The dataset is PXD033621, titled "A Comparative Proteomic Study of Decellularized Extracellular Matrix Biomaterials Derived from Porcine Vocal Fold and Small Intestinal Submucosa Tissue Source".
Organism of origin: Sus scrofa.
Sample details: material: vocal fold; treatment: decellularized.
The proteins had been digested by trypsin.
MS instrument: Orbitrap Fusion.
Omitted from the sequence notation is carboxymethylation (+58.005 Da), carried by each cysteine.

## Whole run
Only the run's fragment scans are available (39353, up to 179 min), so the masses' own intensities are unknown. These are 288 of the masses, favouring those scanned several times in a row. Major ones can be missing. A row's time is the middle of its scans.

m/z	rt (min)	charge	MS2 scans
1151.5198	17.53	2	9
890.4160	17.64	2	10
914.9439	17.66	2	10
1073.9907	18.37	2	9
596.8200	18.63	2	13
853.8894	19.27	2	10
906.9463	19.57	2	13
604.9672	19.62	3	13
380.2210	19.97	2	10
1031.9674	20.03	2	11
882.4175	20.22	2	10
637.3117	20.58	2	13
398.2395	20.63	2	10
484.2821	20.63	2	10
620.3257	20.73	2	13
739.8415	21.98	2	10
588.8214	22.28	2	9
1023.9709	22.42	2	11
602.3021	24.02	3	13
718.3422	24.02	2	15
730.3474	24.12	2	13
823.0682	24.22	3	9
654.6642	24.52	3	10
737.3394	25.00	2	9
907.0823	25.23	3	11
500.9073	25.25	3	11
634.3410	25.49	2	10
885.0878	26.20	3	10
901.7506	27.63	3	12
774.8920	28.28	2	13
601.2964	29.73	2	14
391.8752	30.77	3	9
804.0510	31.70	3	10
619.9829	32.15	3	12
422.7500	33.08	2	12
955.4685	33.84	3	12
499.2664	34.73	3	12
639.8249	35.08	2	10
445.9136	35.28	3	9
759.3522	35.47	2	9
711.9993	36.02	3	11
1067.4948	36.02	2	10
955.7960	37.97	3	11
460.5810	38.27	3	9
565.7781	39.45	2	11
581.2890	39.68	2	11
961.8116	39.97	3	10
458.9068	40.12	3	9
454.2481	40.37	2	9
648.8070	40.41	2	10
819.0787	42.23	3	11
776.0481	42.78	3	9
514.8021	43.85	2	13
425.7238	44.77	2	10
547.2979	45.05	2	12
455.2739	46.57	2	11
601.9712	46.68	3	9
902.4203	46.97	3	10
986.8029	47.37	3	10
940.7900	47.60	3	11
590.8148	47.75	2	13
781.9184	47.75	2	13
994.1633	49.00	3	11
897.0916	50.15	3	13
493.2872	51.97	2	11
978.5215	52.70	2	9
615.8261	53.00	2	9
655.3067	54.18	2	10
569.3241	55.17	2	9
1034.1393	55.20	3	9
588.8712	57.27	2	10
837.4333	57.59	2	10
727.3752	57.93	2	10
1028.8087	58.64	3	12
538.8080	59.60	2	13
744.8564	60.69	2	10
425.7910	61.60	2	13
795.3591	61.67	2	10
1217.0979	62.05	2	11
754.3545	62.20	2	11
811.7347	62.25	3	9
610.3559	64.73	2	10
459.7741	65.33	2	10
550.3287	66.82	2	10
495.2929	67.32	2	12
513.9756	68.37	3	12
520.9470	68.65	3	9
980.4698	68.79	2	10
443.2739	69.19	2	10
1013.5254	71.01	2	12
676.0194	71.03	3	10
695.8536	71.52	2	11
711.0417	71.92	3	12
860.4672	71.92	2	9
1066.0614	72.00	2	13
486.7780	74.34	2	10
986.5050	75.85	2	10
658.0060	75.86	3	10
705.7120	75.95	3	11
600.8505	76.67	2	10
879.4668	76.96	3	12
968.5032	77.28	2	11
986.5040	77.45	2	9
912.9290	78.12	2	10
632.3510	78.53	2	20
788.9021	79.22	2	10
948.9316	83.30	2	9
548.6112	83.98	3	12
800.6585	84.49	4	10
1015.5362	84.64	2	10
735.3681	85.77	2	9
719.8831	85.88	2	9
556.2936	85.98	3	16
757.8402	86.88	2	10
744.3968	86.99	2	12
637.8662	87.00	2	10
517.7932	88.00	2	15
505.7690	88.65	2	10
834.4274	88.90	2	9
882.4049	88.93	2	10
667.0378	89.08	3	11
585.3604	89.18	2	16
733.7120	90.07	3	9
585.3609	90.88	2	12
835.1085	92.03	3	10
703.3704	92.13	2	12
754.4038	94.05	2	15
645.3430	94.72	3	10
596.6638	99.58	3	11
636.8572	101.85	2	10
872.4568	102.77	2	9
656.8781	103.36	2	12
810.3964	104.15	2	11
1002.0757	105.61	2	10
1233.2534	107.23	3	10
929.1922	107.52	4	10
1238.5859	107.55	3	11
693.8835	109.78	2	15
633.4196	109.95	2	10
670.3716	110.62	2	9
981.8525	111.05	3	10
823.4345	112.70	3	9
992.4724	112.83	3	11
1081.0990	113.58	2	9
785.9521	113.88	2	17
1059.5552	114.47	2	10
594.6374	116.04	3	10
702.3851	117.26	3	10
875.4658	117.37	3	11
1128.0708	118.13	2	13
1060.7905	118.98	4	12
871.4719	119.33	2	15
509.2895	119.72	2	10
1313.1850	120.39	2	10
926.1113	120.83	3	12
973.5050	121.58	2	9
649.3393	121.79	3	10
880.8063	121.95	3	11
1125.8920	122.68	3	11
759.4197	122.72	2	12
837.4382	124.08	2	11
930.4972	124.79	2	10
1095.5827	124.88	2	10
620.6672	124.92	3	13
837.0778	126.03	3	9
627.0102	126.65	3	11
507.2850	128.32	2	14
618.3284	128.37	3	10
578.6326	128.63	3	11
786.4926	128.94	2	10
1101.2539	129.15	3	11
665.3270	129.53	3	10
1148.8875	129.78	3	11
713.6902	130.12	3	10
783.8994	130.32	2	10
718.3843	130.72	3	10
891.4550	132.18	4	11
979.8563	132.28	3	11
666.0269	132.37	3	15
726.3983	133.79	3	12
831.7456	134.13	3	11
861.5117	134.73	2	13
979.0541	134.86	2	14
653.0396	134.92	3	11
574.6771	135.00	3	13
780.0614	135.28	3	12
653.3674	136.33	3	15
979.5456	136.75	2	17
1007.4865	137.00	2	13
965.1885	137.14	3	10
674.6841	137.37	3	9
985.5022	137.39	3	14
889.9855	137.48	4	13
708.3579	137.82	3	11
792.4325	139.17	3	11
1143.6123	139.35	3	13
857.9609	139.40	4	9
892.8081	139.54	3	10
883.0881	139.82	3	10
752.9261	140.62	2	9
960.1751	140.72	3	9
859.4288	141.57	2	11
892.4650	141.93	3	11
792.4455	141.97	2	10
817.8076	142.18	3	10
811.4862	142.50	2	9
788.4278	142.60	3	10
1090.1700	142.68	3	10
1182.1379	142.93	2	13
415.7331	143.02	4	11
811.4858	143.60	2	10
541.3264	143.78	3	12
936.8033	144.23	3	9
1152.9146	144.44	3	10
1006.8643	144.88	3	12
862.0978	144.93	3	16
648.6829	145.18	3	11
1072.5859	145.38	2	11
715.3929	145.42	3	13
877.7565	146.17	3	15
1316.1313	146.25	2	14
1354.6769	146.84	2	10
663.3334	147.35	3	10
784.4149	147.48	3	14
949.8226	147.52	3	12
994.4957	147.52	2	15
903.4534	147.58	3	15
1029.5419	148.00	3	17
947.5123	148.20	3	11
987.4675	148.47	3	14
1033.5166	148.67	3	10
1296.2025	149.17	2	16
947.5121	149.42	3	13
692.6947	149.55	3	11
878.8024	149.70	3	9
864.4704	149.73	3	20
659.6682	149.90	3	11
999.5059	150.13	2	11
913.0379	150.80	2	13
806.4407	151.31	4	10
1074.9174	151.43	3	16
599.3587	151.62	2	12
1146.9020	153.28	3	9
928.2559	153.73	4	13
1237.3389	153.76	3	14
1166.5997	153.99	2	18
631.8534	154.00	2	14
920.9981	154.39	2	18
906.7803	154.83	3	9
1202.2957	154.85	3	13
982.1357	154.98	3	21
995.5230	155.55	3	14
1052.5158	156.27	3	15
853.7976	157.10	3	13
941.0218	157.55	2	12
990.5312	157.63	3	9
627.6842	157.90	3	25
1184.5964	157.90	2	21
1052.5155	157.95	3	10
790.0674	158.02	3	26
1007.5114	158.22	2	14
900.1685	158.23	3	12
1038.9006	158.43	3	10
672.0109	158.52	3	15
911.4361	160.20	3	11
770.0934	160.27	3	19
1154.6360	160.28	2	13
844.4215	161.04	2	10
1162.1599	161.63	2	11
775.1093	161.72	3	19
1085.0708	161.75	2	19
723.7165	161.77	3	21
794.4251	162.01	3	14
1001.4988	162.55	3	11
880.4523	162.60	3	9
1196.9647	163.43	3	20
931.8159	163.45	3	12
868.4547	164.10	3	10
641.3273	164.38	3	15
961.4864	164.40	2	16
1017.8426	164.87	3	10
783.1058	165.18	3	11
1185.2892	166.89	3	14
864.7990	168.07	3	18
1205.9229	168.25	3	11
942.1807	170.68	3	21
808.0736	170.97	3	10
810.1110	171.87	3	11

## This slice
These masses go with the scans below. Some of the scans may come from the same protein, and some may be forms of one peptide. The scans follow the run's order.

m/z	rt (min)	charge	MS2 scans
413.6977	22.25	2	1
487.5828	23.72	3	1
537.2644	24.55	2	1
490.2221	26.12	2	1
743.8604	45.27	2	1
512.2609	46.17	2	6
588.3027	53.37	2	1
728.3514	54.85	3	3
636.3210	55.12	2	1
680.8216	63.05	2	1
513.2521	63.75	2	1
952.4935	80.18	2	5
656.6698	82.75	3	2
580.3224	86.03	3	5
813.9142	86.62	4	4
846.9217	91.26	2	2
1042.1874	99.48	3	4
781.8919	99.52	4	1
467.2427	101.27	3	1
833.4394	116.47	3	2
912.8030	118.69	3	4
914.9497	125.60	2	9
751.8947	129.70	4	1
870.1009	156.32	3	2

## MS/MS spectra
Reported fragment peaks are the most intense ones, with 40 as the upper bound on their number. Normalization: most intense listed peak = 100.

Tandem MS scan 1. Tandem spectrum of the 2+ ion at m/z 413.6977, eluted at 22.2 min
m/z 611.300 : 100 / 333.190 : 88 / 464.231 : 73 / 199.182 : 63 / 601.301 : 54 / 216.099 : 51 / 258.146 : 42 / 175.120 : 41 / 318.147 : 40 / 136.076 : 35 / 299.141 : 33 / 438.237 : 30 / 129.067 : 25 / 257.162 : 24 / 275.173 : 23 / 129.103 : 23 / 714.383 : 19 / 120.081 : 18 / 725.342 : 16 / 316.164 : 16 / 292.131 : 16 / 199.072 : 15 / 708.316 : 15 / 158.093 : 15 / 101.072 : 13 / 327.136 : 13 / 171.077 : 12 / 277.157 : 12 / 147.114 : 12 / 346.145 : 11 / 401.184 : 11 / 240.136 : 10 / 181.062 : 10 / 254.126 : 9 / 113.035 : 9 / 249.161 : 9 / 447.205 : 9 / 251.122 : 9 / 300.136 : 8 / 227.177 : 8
Marked peaks: y1 +R 175.120, y3 +GT 333.190, y4 +M 464.231, y5 +F 611.300, y6 +N 725.342, b2 +TN 216.099, y1-NH3 158.093, y3-NH3 316.164, y4-NH3 447.205, y6-NH3 708.316, b2-NH3 199.072, b3-NH3 346.145, immonium F 120.081
Peptide: TNFMGTR
How sure: 99%
Protein: Carbonyl reductase [NADPH] 1 (CBR1, Q28960)

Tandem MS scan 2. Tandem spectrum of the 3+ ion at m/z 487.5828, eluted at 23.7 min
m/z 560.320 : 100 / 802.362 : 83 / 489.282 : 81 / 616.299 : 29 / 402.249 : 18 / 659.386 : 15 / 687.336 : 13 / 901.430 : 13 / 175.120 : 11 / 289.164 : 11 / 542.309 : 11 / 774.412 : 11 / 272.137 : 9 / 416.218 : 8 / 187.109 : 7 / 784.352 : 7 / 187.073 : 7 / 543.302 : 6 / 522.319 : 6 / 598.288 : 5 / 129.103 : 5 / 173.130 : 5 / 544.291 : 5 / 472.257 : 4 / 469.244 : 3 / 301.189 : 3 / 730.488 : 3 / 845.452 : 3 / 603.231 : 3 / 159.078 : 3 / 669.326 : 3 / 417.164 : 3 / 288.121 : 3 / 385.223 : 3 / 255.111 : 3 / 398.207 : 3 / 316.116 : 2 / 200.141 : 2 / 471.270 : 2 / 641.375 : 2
Marked peaks: y1 +R 175.120, y2 +N 289.164, y3 +L 402.249, y4 +S 489.282, y5 +A 560.320, y6 +V 659.386, y7 +D 774.412, y8 +A 845.452, b2 +KA 200.141, b3 +T 301.189, b4 +D 416.218, b6 +AE 616.299, b7 +A 687.336, b8 +D 802.362, b9 +V 901.430, y2-NH3 272.137, y3-NH3 385.223, y4-H2O 471.270, y4-NH3 472.257, y5-H2O 542.309, y6-H2O 641.375, b4-H2O 398.207, b5-H2O 469.244, b6-H2O 598.288, b7-H2O 669.326, b8-H2O 784.352, AS internal 159.078, DA internal 187.073, ATD internal 288.121, DAE internal 316.116, TDAE internal 417.164
Peptide: KATDAEADVASLNR
How sure: 99%
Protein: Tropomyosin alpha-4 chain (TPM1, A0A4X1TY88)

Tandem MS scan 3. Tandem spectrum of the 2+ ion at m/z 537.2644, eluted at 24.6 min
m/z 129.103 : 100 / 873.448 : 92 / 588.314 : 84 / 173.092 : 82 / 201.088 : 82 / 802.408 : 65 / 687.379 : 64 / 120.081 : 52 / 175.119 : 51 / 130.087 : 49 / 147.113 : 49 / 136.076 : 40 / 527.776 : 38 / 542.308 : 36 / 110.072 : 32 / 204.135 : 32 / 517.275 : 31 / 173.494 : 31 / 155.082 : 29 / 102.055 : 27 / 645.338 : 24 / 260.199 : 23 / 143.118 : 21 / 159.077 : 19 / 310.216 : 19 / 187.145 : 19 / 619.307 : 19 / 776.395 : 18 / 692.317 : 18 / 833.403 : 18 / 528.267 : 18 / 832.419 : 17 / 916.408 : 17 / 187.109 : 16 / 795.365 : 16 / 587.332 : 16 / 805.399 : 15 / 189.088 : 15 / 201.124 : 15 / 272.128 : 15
Marked peaks: y1 +R 175.119, y4 +S(fo)LN 517.275, y5 +A 588.314, y6 +V 687.379, y7 +D 802.408, y8 +A 873.448, b2 +AE 201.088, b3 +A 272.128, a2 173.092, precursor-H2O(2+) 528.267, immonium E 102.055
Peptide: AEADVAS(fo)LNR
How sure: 85%
Protein: Tropomyosin alpha-4 chain (TPM1, A0A4X1TY88)

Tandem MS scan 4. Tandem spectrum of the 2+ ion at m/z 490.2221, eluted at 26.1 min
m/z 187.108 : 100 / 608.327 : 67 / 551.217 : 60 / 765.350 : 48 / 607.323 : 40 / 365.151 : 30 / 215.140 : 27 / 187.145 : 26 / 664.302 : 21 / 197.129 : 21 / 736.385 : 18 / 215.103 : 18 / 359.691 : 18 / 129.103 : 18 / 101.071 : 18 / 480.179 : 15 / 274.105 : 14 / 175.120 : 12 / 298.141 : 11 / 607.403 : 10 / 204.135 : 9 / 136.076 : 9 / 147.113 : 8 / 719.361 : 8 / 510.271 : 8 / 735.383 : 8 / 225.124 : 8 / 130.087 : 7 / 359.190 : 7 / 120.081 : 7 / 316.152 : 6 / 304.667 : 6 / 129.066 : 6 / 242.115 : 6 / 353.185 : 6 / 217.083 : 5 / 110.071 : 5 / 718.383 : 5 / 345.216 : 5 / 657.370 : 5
Marked peaks: y1 +K 147.113, y2 +G 204.135, y3 +C 365.151, y4 +D 480.179, y5 +A 551.217, y6 +I 664.302, y7 +T 765.350, b2 +DV 215.103, b3 +T 316.152, y1-H2O 129.103, y1-NH3 130.087, b3-H2O 298.141, a2 187.108, TI-CO internal 187.145, TI-H2O internal 197.129, TI internal 215.140
Peptide: DVTIADCGK
How sure: 99%
Protein: Peptidyl-prolyl cis-trans isomerase (PPIB, A0A286ZW70)

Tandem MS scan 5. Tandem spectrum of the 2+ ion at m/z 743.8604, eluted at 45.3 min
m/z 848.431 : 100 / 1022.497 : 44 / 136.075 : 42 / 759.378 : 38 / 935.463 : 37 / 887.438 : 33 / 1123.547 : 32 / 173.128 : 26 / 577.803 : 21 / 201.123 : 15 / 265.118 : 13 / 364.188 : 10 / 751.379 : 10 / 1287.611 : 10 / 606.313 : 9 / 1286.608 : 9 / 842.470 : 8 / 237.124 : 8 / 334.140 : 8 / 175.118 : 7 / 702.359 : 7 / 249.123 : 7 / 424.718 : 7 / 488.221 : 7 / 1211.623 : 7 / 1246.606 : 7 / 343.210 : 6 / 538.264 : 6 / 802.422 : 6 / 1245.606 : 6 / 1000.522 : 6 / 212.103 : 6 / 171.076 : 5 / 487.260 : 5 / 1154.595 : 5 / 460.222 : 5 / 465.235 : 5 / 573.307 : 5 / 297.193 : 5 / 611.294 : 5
Marked peaks: y1 +R 175.118, y6 751.379, y7 +P 848.431, y7(2+) 424.718, y8 +S 935.463, y10 +ST 1123.547, y11 +Y 1286.608, b2 +SL 201.123, b3 +Y 364.188, a2 173.128, LYST internal 465.235, immonium Y 136.075, y11 M+1 1287.611
Peptide: SLYSTSPRGTMMR
How sure: 98%
Protein: Glutamate receptor interacting protein 1 (GRIP1, A0A5G2QXX1)

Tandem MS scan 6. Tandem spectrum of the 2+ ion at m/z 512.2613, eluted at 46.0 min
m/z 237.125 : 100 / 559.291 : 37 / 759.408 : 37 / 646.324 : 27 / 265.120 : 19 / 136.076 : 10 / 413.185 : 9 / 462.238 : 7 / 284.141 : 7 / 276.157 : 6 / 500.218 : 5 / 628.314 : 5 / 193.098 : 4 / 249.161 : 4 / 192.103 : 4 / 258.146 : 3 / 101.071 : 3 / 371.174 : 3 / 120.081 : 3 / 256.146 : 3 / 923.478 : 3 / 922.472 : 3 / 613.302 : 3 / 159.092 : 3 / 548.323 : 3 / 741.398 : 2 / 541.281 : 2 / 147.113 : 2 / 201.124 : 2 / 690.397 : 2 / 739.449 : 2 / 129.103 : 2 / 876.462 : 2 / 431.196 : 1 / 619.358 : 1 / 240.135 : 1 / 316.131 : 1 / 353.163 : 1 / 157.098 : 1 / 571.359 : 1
Marked peaks: y1 +K 147.113, y2 +E 276.157, y3 +W 462.238, y4 +P 559.291, y5 +S 646.324, y6 +I 759.408, y7 +Y 922.472, b2 +TY 265.120, y1-H2O 129.103, y2-H2O 258.146, y4-H2O 541.281, y5-H2O 628.314, y6-H2O 741.398, a2 237.125, IS internal 201.124, PW-CO internal 256.146, PW internal 284.141, WE internal 316.131, SPW-H2O internal 353.163, SPW internal 371.174, PWE internal 413.185, SPWE internal 500.218, immonium Y 136.076, immonium W 159.092, y7 M+1 923.478
Peptide: TYISPWEK
How sure: 99%
Protein: Myozenin-1 (MYOZ1, Q4PS85)

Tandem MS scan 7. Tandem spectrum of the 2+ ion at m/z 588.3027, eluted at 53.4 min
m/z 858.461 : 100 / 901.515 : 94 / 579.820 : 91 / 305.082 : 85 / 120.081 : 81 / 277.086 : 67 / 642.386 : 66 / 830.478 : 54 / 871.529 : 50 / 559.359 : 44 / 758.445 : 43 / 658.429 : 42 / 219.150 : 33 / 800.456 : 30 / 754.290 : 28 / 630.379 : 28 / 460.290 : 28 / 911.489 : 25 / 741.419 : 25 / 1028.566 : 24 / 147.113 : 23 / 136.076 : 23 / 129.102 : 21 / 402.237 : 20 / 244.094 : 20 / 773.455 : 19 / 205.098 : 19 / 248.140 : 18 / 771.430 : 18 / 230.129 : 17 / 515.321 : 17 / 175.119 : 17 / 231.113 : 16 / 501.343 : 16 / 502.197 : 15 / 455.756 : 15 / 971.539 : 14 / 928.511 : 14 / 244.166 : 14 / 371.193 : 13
Marked peaks: y1 +K 147.113, y4 +IQL 501.343, y5 +E 630.379, y6 +Q 758.445, y7 +I 871.529, b2 +(fo)-M(ox)E 305.082, y1-H2O 129.102, y6-NH3 741.419, a2 277.086, EIQ internal 371.193
Peptide: (fo)-M(ox)EIQEIQLK
How sure: 60%
Other contenders: (fo)-M(ox)ELQEIQLK (10%)
I/L variants: identical fragment masses.
Protein: Tropomyosin alpha-4 chain (TPM1, A0A4X1TY88) (or a close relative), if the peptide is right

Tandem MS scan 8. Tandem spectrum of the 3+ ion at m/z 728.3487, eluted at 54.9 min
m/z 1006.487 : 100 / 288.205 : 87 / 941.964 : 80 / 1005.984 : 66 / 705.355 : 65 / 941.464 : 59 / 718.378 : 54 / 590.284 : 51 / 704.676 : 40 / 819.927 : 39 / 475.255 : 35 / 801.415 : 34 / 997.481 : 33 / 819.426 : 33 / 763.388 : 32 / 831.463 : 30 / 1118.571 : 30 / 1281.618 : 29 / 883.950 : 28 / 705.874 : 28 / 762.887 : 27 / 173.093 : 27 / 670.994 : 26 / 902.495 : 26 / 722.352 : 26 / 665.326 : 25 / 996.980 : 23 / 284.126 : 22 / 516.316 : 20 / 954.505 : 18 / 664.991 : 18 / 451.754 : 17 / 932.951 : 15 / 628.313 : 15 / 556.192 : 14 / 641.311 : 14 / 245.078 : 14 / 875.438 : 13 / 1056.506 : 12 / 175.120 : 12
Marked peaks: y4 475.255, y5 +D 590.284, y6 +K 718.378, y7 +L 831.463, y8 +A 902.495, y8(2+) 451.754, y10 +SE 1118.571, y13(2+) +DKY 762.887, y14(2+) +L 819.426, y15(2+) +E 883.950, y16(2+) +D 941.464, y17(2+) +E 1005.984, y17(3+) 670.994, y18(2+) +T 1056.506, y18(3+) 704.676, b2 +AT 173.093, y15-NH3(2+) 875.438, y16-NH3(2+) 932.951, y17-H2O(2+) 996.980, y17-NH3(2+) 997.481, b3-H2O 284.126, precursor-H2O(3+) 722.352, ED internal 245.078, y13(2+) M+1 763.388, y14(2+) M+1 819.927, y16(2+) M+1 941.964, y17(2+) M+1 1006.487
Peptide: ATEDELDKYSEALKDAQEK
How sure: 99%
Protein: Tropomyosin alpha-4 chain (TPM1, A0A4X1TY88)

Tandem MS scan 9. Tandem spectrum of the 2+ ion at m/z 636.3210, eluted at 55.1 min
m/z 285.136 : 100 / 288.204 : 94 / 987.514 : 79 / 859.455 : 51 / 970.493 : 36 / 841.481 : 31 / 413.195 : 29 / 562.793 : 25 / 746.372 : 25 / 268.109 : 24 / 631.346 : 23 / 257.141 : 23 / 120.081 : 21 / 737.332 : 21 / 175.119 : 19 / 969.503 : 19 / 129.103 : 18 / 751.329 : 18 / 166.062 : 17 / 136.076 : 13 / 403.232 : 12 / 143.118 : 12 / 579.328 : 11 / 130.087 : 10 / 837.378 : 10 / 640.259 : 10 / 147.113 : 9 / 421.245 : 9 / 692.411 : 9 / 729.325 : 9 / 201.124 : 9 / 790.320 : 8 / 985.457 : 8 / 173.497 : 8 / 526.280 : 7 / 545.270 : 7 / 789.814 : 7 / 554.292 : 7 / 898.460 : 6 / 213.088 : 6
Marked peaks: y1 +R 175.119, y2 +L 288.204, y3 +D 403.232, y5 +ID 631.346, y6 +D 746.372, y7 +L 859.455, y8 +Q 987.514, y9(2+) +H 562.793, b2 +FH 285.136, b3 +Q 413.195, b4 +L 526.280, y8-H2O 969.503, y8-NH3 970.493, a2 257.141, immonium F 120.081
Peptide: FHQLDIDDLR
How sure: 99%
Protein: a variant or close relative of Carbonyl reductase [NADPH] 1 (CBR1, Q28960)

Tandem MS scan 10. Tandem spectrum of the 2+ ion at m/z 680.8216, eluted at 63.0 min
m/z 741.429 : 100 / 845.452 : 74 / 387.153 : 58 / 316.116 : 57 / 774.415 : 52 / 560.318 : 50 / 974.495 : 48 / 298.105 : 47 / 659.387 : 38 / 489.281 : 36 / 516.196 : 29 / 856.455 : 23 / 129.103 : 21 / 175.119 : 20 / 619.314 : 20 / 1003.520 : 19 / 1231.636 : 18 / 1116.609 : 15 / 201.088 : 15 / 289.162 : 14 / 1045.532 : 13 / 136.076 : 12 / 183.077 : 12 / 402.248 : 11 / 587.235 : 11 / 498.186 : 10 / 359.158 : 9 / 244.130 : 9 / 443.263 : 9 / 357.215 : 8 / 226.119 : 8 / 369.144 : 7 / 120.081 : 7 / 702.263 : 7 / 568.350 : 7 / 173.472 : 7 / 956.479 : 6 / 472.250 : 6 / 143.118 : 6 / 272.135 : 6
Against scan 2, the neutral mass is about 100.10 Da lighter. Shared peaks include scan 2's y1, y2, y3, y4, y5, y6, y7 and y8. Shifted by that mass: that scan's b3 to 201.088 (b2 here), b4 to 316.116 (b3 here), b6 to 516.196 (b5 here), b7 to 587.235 (b6 here), b8 to 702.263 (b7 here).
Marked peaks: y1 +R 175.119, y2 +N 289.162, y3 +L 402.248, y4 +S 489.281, y5 +A 560.318, y6 +V 659.387, y7 +D 774.415, y8 +A 845.452, y9 +E 974.495, y10 +A 1045.532, b2 +(fo)-AT 201.088, b3 +D 316.116, b4 +A 387.153, b5 +E 516.196, b6 +A 587.235, b7 +D 702.263, y2-NH3 272.135, y4-NH3 472.250, y9-H2O 956.479, b2-H2O 183.077, b3-H2O 298.105, b4-H2O 369.144, b5-H2O 498.186, a4 359.158
Peptide: (fo)-ATDAEADVASLNR
How sure: 85%
Protein: Tropomyosin alpha-4 chain (TPM1, A0A4X1TY88)

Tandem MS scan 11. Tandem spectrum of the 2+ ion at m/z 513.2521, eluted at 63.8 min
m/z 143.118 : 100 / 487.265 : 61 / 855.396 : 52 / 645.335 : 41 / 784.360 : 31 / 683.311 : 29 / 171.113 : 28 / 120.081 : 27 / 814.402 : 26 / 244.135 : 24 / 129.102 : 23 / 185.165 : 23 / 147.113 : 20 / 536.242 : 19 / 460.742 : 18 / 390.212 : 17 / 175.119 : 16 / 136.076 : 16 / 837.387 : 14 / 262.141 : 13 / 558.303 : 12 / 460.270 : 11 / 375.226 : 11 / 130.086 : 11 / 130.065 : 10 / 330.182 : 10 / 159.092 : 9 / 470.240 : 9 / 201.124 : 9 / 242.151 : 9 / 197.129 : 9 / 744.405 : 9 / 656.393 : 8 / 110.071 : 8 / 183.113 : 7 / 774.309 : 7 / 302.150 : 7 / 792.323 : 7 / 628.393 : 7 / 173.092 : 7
Marked peaks: y1 +K 147.113, y2 +D 262.141, y3 +L 375.226, y4 +C 536.242, y5 +F 683.311, y6 +T 784.360, y7 +A 855.396, b2 +GL 171.113, b3 +A 242.151, y1-H2O 129.102, y1-NH3 130.086, y7-H2O 837.387, a2 143.118, AT internal 173.092, immonium F 120.081
Peptide: GLATFCLDK
How sure: 99%
Protein: Membrane-associated progesterone receptor component 1 (PGRMC1, Q95250)

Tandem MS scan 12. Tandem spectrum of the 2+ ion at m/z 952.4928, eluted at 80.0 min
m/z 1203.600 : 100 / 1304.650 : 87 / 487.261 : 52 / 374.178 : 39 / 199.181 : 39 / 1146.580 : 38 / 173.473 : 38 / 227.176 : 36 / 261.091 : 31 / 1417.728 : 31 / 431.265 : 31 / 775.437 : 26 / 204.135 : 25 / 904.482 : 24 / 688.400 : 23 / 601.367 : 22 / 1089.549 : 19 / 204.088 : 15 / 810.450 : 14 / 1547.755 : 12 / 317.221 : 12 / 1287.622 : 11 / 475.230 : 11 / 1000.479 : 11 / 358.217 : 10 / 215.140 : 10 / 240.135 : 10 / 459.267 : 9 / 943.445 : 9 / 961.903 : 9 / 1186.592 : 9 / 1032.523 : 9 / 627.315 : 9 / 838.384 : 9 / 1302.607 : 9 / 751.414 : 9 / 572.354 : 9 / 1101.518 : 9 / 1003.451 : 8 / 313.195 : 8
Marked peaks: y2 +GK 204.135, y3 +L 317.221, y4 +N 431.265, y6 +GL 601.367, y7 +S 688.400, y8 +S 775.437, y9 +E 904.482, y10 +Q 1032.523, y11 +G 1089.549, y12 +G 1146.580, y13 +G 1203.600, y14 +T 1304.650, y15 +L 1417.728, b2 +LI 227.176, b3 +M 358.217, b4 +E 487.261, y13-NH3 1186.592, y14-NH3 1287.622, a2 199.181, a4 459.267, LT internal 215.140, ME internal 261.091, IME internal 374.178
Peptide: LIMELTGGGQESSGLNLGK
How sure: 99%
Protein: Myozenin-1 (MYOZ1, Q4PS85)

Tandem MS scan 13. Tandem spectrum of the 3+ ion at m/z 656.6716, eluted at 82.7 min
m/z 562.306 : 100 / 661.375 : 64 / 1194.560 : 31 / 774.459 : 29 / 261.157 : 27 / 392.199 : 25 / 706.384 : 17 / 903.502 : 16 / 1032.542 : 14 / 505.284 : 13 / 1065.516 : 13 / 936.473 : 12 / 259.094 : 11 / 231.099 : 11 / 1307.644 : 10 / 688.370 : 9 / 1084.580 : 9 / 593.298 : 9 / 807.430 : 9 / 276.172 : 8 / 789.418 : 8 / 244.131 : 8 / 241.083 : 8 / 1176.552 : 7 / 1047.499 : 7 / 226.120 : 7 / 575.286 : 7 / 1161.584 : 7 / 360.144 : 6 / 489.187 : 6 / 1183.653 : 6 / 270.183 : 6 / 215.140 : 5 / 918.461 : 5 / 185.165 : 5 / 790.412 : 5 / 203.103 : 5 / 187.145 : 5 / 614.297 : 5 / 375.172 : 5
Marked peaks: y2 +NK 261.157, y3 +M 392.199, y4 +L 505.284, y5 +G 562.306, y6 +V 661.375, y7 +L 774.459, y8 +E 903.502, y9 +E 1032.542, y10 +E 1161.584, y12(2+) +IT 688.370, b2 +FK 276.172, b5 +SET 593.298, b6 +I 706.384, b7 +T 807.430, b8 +E 936.473, b9 +E 1065.516, b10 +E 1194.560, b11 +L 1307.644, y2-NH3 244.131, y3-NH3 375.172, b5-H2O 575.286, b7-H2O 789.418, b8-H2O 918.461, b9-H2O 1047.499, b10-H2O 1176.552, TI-CO internal 187.145, ET-CO internal 203.103, TI internal 215.140, ET internal 231.099, EE-H2O internal 241.083, EE internal 259.094, LVG internal 270.183, TEE internal 360.144, TEEE internal 489.187
Peptide: FKSETITEEELVGLMNK
How sure: 99%
Protein: Carbonyl reductase [NADPH] 1 (CBR1, Q28960)

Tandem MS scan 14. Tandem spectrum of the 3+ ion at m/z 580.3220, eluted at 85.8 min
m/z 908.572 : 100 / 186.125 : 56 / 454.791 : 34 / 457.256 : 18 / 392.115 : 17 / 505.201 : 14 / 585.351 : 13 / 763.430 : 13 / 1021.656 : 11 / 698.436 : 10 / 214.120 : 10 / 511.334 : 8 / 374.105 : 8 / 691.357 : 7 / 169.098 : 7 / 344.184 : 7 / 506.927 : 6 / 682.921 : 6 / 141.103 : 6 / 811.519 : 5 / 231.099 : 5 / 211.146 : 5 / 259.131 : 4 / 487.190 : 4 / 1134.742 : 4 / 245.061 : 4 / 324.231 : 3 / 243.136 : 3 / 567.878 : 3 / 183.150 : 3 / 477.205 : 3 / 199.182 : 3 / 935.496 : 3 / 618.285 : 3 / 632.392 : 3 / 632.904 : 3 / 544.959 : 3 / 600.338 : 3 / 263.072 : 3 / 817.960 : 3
Marked peaks: y4 457.256, y5 +K 585.351, y6 +I 698.436, y7 +L 811.519, y8 +P 908.572, y8(2+) 454.791, y9 +L 1021.656, y9(2+) 511.334, y10 +L 1134.742, y10(2+) 567.878, y11(2+) +E 632.392, y12(2+) +T 682.921, y13(2+) +C 763.430, b2 +NV 214.120, a2 186.125, LP-CO internal 183.150, LP internal 211.146, TE internal 231.099, EL internal 243.136, CT-H2O internal 245.061, CT internal 263.072, LLP internal 324.231, TEL internal 344.184, CTE-H2O internal 374.105, CTE internal 392.115, CTEL internal 505.201
Peptide: NVCTELLPLIKPQGR
How sure: 99%
Protein: Carbonyl reductase [NADPH] 1 (CBR1, Q28960)

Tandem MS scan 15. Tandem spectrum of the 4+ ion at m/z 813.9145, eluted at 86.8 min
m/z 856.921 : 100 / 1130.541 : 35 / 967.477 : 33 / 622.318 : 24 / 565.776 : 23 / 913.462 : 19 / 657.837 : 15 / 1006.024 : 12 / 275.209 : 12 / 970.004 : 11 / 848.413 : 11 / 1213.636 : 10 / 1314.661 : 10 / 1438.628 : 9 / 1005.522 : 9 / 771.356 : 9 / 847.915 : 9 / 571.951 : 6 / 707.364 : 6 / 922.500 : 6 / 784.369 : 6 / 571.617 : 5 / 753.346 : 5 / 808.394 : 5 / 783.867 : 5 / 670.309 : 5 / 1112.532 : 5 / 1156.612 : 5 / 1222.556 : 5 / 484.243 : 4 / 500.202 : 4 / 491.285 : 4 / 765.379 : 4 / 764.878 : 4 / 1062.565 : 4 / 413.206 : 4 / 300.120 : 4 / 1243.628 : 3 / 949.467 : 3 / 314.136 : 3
Marked peaks: y2 +KK 275.209, y4 +TD 491.285, y8 922.500, y10 +PH 1156.612, y11 +G 1213.636, y13(2+) +AE 707.364, y14(2+) +D 764.878, y15(2+) +S 808.394, y16(2+) +P 856.921, y16(3+) 571.617, y17(2+) +L 913.462, y18(2+) +L 970.004, y19(2+) +A 1005.522, b3 +SPE 314.136, b4 +V 413.206, b7 +GAE 670.309, b8 +T 771.356, b10 +PV 967.477, b11 +Y 1130.541, b12 +L 1243.628, b13 +A 1314.661, y16-H2O(2+) 847.915, y16-NH3(2+) 848.413, b8-H2O 753.346, b10-H2O 949.467, b11-H2O 1112.532, PSD internal 300.120, PSDAE internal 500.202, y16(3+) M+1 571.951, y14(2+) M+1 765.379, y19(2+) M+1 1006.024
Peptide: SPEVGAETPVYLALLPSDAEGPHGQFVTDKK
How sure: 95%
Protein: Carbonyl reductase [NADPH] 1 (CBR1, Q28960)

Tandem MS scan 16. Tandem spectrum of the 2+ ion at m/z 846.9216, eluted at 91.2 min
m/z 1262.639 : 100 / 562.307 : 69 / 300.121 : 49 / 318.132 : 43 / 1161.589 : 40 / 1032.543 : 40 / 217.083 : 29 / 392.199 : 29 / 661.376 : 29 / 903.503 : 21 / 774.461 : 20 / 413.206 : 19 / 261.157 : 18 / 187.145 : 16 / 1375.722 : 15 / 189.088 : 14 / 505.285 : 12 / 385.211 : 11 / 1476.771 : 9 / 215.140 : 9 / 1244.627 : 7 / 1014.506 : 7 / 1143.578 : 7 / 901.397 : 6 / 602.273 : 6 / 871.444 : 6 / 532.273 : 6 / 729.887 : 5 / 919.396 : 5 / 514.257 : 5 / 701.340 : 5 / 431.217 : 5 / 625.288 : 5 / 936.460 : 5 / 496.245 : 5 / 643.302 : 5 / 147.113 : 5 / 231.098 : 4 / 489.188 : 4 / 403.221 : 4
Relative to scan 13, this peptide measures about 275.16 Da lighter. The peaks in common include scan 13's y3, y4, y5, y6, y7, y8, y9 and y10. Shifted by that mass: that scan's b5 to 318.132 (b3 here), b6 to 431.217 (b4 here), b10 to 919.396 (b8 here).
Marked peaks: y1 +K 147.113, y2 +N 261.157, y3 +M 392.199, y4 +L 505.285, y5 +G 562.307, y6 +V 661.376, y7 +L 774.461, y8 +E 903.503, y9 +E 1032.543, y10 +E 1161.589, y11 +T 1262.639, y12 +I 1375.722, y13 +T 1476.771, b2 +SE 217.083, b3 +T 318.132, b4 +I 431.217, b8 919.396, y10-H2O 1143.578, y11-H2O 1244.627, y13-H2O(2+) 729.887, b3-H2O 300.121, b4-H2O 413.206, b5-H2O 514.257, b6-H2O 643.302, a2 189.088, a4 403.221, TI-CO internal 187.145, TI internal 215.140, ET internal 231.098, TEEE internal 489.188
Peptide: SETITEEELVGLMNK
How sure: 99%
Protein: Carbonyl reductase [NADPH] 1 (CBR1, Q28960)

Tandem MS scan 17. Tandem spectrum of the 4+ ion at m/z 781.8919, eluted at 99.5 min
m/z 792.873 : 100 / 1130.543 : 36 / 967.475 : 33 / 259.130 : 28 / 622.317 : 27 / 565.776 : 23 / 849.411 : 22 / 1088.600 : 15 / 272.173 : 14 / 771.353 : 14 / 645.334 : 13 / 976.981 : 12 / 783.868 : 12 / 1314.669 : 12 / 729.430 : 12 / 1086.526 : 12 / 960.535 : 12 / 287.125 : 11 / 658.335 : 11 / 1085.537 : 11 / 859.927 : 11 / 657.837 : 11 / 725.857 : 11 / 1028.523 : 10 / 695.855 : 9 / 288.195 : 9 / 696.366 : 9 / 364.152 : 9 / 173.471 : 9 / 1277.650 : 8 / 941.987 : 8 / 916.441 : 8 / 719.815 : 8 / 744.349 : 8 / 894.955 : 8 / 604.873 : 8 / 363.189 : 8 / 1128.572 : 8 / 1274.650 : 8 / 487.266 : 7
Against scan 15, this peptide measures about 128.09 Da lighter. The peaks in common include scan 15's b8, b10, b11 and b13. Shifted by that mass, divided by the ion's charge: scan 15's y4 to 363.189 (y3 here), y10 to 1028.523 (y9 here), y11 to 1085.537 (y10 here), y15(2+) to 744.349 (y14(2+) here), y16(2+) to 792.873 (y15(2+) here).
Marked peaks: y3 +TDK 363.189, y9 1028.523, y10 +G 1085.537, y14(2+) 744.349, y15(2+) +P 792.873, y16(2+) +L 849.411, b8 771.353, b10 +PV 967.475, b11 +Y 1130.543, b13 +LA 1314.669, y15-H2O(2+) 783.868
Peptide: SPEVGAETPVYLALLPSDAEGPHGQFVTDK
How sure: 90%
Protein: Carbonyl reductase [NADPH] 1 (CBR1, Q28960)

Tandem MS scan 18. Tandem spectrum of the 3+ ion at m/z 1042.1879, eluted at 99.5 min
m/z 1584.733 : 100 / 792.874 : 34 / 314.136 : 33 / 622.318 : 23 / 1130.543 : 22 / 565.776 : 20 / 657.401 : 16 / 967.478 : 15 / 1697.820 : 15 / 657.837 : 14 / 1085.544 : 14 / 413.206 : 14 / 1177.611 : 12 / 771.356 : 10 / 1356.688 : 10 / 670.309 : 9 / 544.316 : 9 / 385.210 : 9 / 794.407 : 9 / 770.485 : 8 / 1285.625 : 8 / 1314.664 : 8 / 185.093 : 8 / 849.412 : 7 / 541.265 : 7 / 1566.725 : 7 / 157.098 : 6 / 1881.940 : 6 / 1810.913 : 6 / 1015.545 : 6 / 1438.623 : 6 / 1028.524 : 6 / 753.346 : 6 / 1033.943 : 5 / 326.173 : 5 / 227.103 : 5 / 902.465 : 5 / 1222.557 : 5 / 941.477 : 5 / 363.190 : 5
Same neutral mass as scan 17, at another charge and at about the same time. Recurring here: that scan's b10, b11, b13, y3, y9, y10, y15(2+) and y16(2+).
Marked peaks: y3 +TDK 363.190, y7 794.407, y9 +PH 1028.524, y10 +G 1085.544, y12 +AE 1285.625, y15 +PSD 1584.733, y15(2+) 792.874, y16 +L 1697.820, y16(2+) 849.412, y17 +L 1810.913, y18 +A 1881.940, y18(2+) 941.477, y22(2+) 1177.611, y26(2+) 1356.688, b2 +SP 185.093, b3 +E 314.136, b4 +V 413.206, b6 +GA 541.265, b7 +E 670.309, b8 +T 771.356, b10 +PV 967.478, b11 +Y 1130.543, b13 +LA 1314.664, y15-H2O 1566.725, b8-H2O 753.346, a2 157.098, a4 385.210, PE internal 227.103, PEV internal 326.173, PVYLA internal 544.316, PVYLAL internal 657.401
Peptide: SPEVGAETPVYLALLPSDAEGPHGQFVTDK
How sure: 90%
Other contenders: PSEVGAETPVYLALLPSDAEGPHGQFVTDK (5%)
The peaks leave doubt about the order of one residue pair.
Protein: Carbonyl reductase [NADPH] 1 (CBR1, Q28960)

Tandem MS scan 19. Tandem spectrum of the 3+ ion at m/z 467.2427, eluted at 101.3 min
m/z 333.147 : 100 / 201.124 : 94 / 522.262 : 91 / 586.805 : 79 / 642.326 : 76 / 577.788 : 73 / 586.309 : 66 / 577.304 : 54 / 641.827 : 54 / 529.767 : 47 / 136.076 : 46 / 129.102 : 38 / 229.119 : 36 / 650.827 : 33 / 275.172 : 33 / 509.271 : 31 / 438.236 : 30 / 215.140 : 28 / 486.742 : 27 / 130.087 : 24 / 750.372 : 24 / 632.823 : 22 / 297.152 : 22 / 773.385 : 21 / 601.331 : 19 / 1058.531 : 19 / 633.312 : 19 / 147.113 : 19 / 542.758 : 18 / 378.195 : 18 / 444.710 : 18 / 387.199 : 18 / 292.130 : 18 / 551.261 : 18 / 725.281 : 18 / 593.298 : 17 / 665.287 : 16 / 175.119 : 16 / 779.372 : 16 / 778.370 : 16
Marked peaks: y1 +K 147.113, y3 +GA 275.172, y4 +Y 438.236, y5 +A 509.271, y8(2+) +D(ca)LL 444.710, y10 +GI 1058.531, y10(2+) 529.767, y11(2+) +L 586.309, y12(2+) +E 650.827, b2 +VE 229.119, b6 665.287, b7 +L 778.370, y1-H2O 129.102, y1-NH3 130.087, y11-H2O(2+) 577.304, y11-NH3(2+) 577.788, y12-H2O(2+) 641.827, y12-NH3(2+) 642.326, a2 201.124, a7 750.372, AYG internal 292.130, immonium Y 136.076, y11(2+) M+1 586.805, b7 M+1 779.372
Peptide: VELGIDLLAYGAK plus a calcium ion in place of two protons (+37.947 Da), site not determined
How sure: 90%
Protein: Myozenin-1 (MYOZ1, Q4PS85)

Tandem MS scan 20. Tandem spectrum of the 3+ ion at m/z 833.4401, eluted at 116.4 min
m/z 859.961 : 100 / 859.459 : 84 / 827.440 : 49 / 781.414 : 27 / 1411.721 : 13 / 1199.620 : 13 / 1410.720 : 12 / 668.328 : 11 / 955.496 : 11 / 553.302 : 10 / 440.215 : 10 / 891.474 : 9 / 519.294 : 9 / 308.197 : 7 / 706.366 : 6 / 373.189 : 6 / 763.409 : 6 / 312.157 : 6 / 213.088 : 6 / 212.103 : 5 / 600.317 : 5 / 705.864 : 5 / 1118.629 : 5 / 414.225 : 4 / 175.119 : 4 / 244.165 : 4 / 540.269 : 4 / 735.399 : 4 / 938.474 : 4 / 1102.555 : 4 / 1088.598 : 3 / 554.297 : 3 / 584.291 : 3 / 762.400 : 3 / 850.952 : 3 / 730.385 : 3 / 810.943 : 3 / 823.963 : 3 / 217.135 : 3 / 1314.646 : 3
Marked peaks: y1 +R 175.119, y6 730.385, y7 +P 827.440, y7(2+) 414.225, y8 +Q 955.496, y9 +F 1102.555, y10 +P 1199.620, y10(2+) 600.317, y12 +PN 1410.720, y12(2+) 705.864, y13(2+) +L 762.400, y14(2+) +P 810.943, y15(2+) +P 859.459, b5 540.269, b6 +Q 668.328, b7 +L 781.414, b10 +PPL 1088.598, y8-NH3 938.474, y15-NH3(2+) 850.952, b7-H2O 763.409, PN internal 212.103, DP internal 213.088, LPP internal 308.197, PDV internal 312.157, PFQ internal 373.189, PDVQ internal 440.215, PPLPN internal 519.294, PDVQL internal 553.302, y12(2+) M+1 706.366, y15(2+) M+1 859.961, y12 M+1 1411.721
Peptide: LDPDVQLPPLPNPFQPGQEQLR
How sure: 99%
Protein: Cell growth regulator with EF hand domain protein 1 (CGREF1, A0A8D1BDR3)

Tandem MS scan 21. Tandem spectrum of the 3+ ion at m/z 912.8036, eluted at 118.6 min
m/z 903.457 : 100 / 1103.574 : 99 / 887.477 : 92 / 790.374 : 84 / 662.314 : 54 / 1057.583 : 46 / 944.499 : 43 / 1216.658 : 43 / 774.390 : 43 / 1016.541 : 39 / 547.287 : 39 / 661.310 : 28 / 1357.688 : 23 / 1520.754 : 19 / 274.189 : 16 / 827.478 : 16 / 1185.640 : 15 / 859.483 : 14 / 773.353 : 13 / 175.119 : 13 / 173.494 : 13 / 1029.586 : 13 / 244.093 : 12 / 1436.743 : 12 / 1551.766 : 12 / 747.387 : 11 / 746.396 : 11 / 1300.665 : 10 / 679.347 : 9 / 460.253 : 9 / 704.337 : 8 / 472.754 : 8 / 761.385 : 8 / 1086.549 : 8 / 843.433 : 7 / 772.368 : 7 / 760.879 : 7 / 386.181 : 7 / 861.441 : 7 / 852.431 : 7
Marked peaks: y1 +R 175.119, y2 +V 274.189, y4 +GE 460.253, y5 +S 547.287, y6 +D 662.314, y7 +Q 790.374, y8 +L 903.457, y9 +L 1016.541, y10 +S 1103.574, y11 +L 1216.658, y13 +GY 1436.743, y14 +D 1551.766, b3 +RND 386.181, b5 +FQ 661.310, b6 +L 774.390, b7 +I 887.477, b8 +G 944.499, b8(2+) 472.754, b9 +I 1057.583, b10 +Q 1185.640, b11 +D 1300.665, b12 +G 1357.688, b12(2+) 679.347, b13 +Y 1520.754, b13(2+) 760.879, y7-H2O 772.368, y7-NH3 773.353, y10-NH3 1086.549, b15-NH3(2+) 852.431, a6 746.396, a7 859.483, a9 1029.586, QD internal 244.093, b13(2+) M+1 761.385
Peptide: RNDFQLIGIQDGYLSLLQDSGEVR
How sure: 99%
Protein: Eukaryotic translation initiation factor 5A (EIF5A, A0A4X1UY91)

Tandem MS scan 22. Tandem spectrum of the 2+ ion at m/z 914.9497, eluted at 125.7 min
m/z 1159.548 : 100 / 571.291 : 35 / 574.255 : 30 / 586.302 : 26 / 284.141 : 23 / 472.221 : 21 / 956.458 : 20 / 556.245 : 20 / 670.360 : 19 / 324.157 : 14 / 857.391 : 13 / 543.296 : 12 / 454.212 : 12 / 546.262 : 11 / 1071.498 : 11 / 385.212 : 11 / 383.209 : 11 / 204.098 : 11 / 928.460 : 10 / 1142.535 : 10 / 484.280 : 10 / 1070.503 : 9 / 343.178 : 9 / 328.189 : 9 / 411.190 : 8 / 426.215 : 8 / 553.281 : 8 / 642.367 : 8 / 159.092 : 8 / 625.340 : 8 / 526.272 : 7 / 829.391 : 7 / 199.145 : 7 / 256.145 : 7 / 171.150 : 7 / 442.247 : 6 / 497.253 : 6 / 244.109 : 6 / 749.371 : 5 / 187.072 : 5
Marked peaks: y2 +NA 204.098, y5 +PWV 586.302, y6 +Y 749.371, y10 1159.548, b2 +VV 199.145, b3 +E 328.189, b5 +WG 571.291, b6 +V 670.360, y2-NH3 187.072, y4-NH3 472.221, b5-H2O 553.281, a2 171.150, a5 543.296, a6 642.367, WG internal 244.109, PW-CO internal 256.145, PW internal 284.141, PPE internal 324.157, WGV internal 343.178, PWV internal 383.209, PPES internal 411.190, PWVN internal 497.253, PPESY internal 574.255, immonium W 159.092
Peptide: VVEWGVPPESYPWVNA
How sure: 90%
Protein: Carbonyl reductase [NADPH] 1 (CBR1, Q28960)

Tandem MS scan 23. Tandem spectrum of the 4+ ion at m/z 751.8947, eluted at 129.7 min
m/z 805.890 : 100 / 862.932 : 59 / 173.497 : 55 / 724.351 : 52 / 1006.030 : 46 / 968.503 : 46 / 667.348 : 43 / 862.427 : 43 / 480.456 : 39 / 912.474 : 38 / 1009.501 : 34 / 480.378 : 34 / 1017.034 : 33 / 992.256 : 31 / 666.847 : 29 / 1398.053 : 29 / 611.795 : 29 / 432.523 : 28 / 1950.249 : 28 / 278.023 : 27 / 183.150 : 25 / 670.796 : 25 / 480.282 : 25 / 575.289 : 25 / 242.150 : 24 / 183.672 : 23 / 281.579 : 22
Marked peaks: y11(2+) 666.847, y12(2+) +N(deam) 724.351, y13(2+) +Y 805.890, y14(2+) +L 862.427, y14(3+) 575.289, y16(2+) +LV 968.503, y17(2+) +P 1017.034, y11(2+) M+1 667.348, y14(2+) M+1 862.932
Peptide: FDLGPLLSEPLVLYN(deam)QNLSNRPSFNR
How sure: 45%
Other contenders: FDLGPLLSEPLVLYNQNLSN(deam)RPSFNR (5%)
The site of the modification is ambiguous.
Protein: Myozenin-1 (MYOZ1, Q4PS85), if the peptide is right

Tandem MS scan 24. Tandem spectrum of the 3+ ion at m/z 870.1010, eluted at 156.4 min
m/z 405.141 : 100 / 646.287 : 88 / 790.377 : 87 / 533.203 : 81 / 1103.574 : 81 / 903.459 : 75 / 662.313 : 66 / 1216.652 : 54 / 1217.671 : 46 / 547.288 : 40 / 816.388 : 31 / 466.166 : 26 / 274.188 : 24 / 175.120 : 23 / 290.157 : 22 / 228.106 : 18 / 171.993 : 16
Against scan 21, this peptide measures about 128.11 Da lighter. Recurring here: scan 21's y1, y2, y5, y6, y7, y8, y10 and y11. Shifted by that mass: scan 21's b5 to 533.203 (b4 here), b6 to 646.287 (b5 here), b8 to 816.388 (b7 here).
Marked peaks: y1 +R 175.120, y2 +V 274.188, y5 +SGE 547.288, y6 +D 662.313, y7 +Q 790.377, y8 +L 903.459, y10 +SL 1103.574, y11 +L 1216.652, b3 +(fo)-NDF 405.141, b4 +Q 533.203, b5 +L 646.287, b7 +IG 816.388
Peptide: (fo)-NDFQLIGIQDGYLSLLQDSGEVR
How sure: 85%
Protein: Eukaryotic translation initiation factor 5A (EIF5A, A0A4X1UY91)

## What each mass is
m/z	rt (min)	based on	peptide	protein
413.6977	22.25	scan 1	TNFMGTR	CBR1
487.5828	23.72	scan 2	KATDAEADVASLNR	TPM1
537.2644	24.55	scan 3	AEADVAS(fo)LNR	TPM1
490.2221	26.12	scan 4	DVTIADCGK	PPIB
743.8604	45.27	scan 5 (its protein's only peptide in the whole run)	SLYSTSPRGTMMR	GRIP1 (rests on one peptide)
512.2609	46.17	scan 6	TYISPWEK	MYOZ1
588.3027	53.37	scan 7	(fo)-M(ox)EIQEIQLK (uncertain)	TPM1 (or a close relative), if the peptide is right
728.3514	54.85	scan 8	ATEDELDKYSEALKDAQEK	TPM1
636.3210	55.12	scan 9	FHQLDIDDLR	a variant or close relative of CBR1
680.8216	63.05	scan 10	(fo)-ATDAEADVASLNR	TPM1
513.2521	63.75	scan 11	GLATFCLDK	PGRMC1
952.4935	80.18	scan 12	LIMELTGGGQESSGLNLGK	MYOZ1
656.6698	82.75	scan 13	FKSETITEEELVGLMNK	CBR1
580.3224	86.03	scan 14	NVCTELLPLIKPQGR	CBR1
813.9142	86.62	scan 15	SPEVGAETPVYLALLPSDAEGPHGQFVTDKK	CBR1
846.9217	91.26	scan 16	SETITEEELVGLMNK	CBR1
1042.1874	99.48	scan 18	SPEVGAETPVYLALLPSDAEGPHGQFVTDK	CBR1
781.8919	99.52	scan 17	SPEVGAETPVYLALLPSDAEGPHGQFVTDK	CBR1
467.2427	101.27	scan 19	VELGIDLLAYGAK, carrying a calcium ion in place of two protons (+37.947 Da) at an undetermined site	MYOZ1
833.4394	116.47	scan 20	LDPDVQLPPLPNPFQPGQEQLR	CGREF1
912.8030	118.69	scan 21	RNDFQLIGIQDGYLSLLQDSGEVR	EIF5A
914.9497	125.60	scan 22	VVEWGVPPESYPWVNA	CBR1
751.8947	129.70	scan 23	FDLGPLLSEPLVLYN(deam)QNLSNRPSFNR (only a guess)	MYOZ1, if the peptide is right
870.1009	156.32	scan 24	(fo)-NDFQLIGIQDGYLSLLQDSGEVR	EIF5A

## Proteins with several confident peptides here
- Scans 1, 9, 13, 14, 15, 16, 17, 18 and 22: 8 peptides of Carbonyl reductase [NADPH] 1 (CBR1, Q28960) or of its close relatives.
- Scans 2, 3, 8 and 10: 4 peptides of Tropomyosin alpha-4 chain (TPM1, A0A4X1TY88). These scans cover residues 157-175 and 182-195 of its 389 residues. Scan 7 may belong here too.
- Scans 6, 12 and 19: 3 peptides of Myozenin-1 (MYOZ1, Q4PS85). These scans cover residues 18-36, 182-189 and 199-211 of its 298 residues. Scan 23 may belong here too.
- Scans 21 and 24: 2 peptides of Eukaryotic translation initiation factor 5A (EIF5A, A0A4X1UY91). These scans cover residues 86-109 of its 311 residues.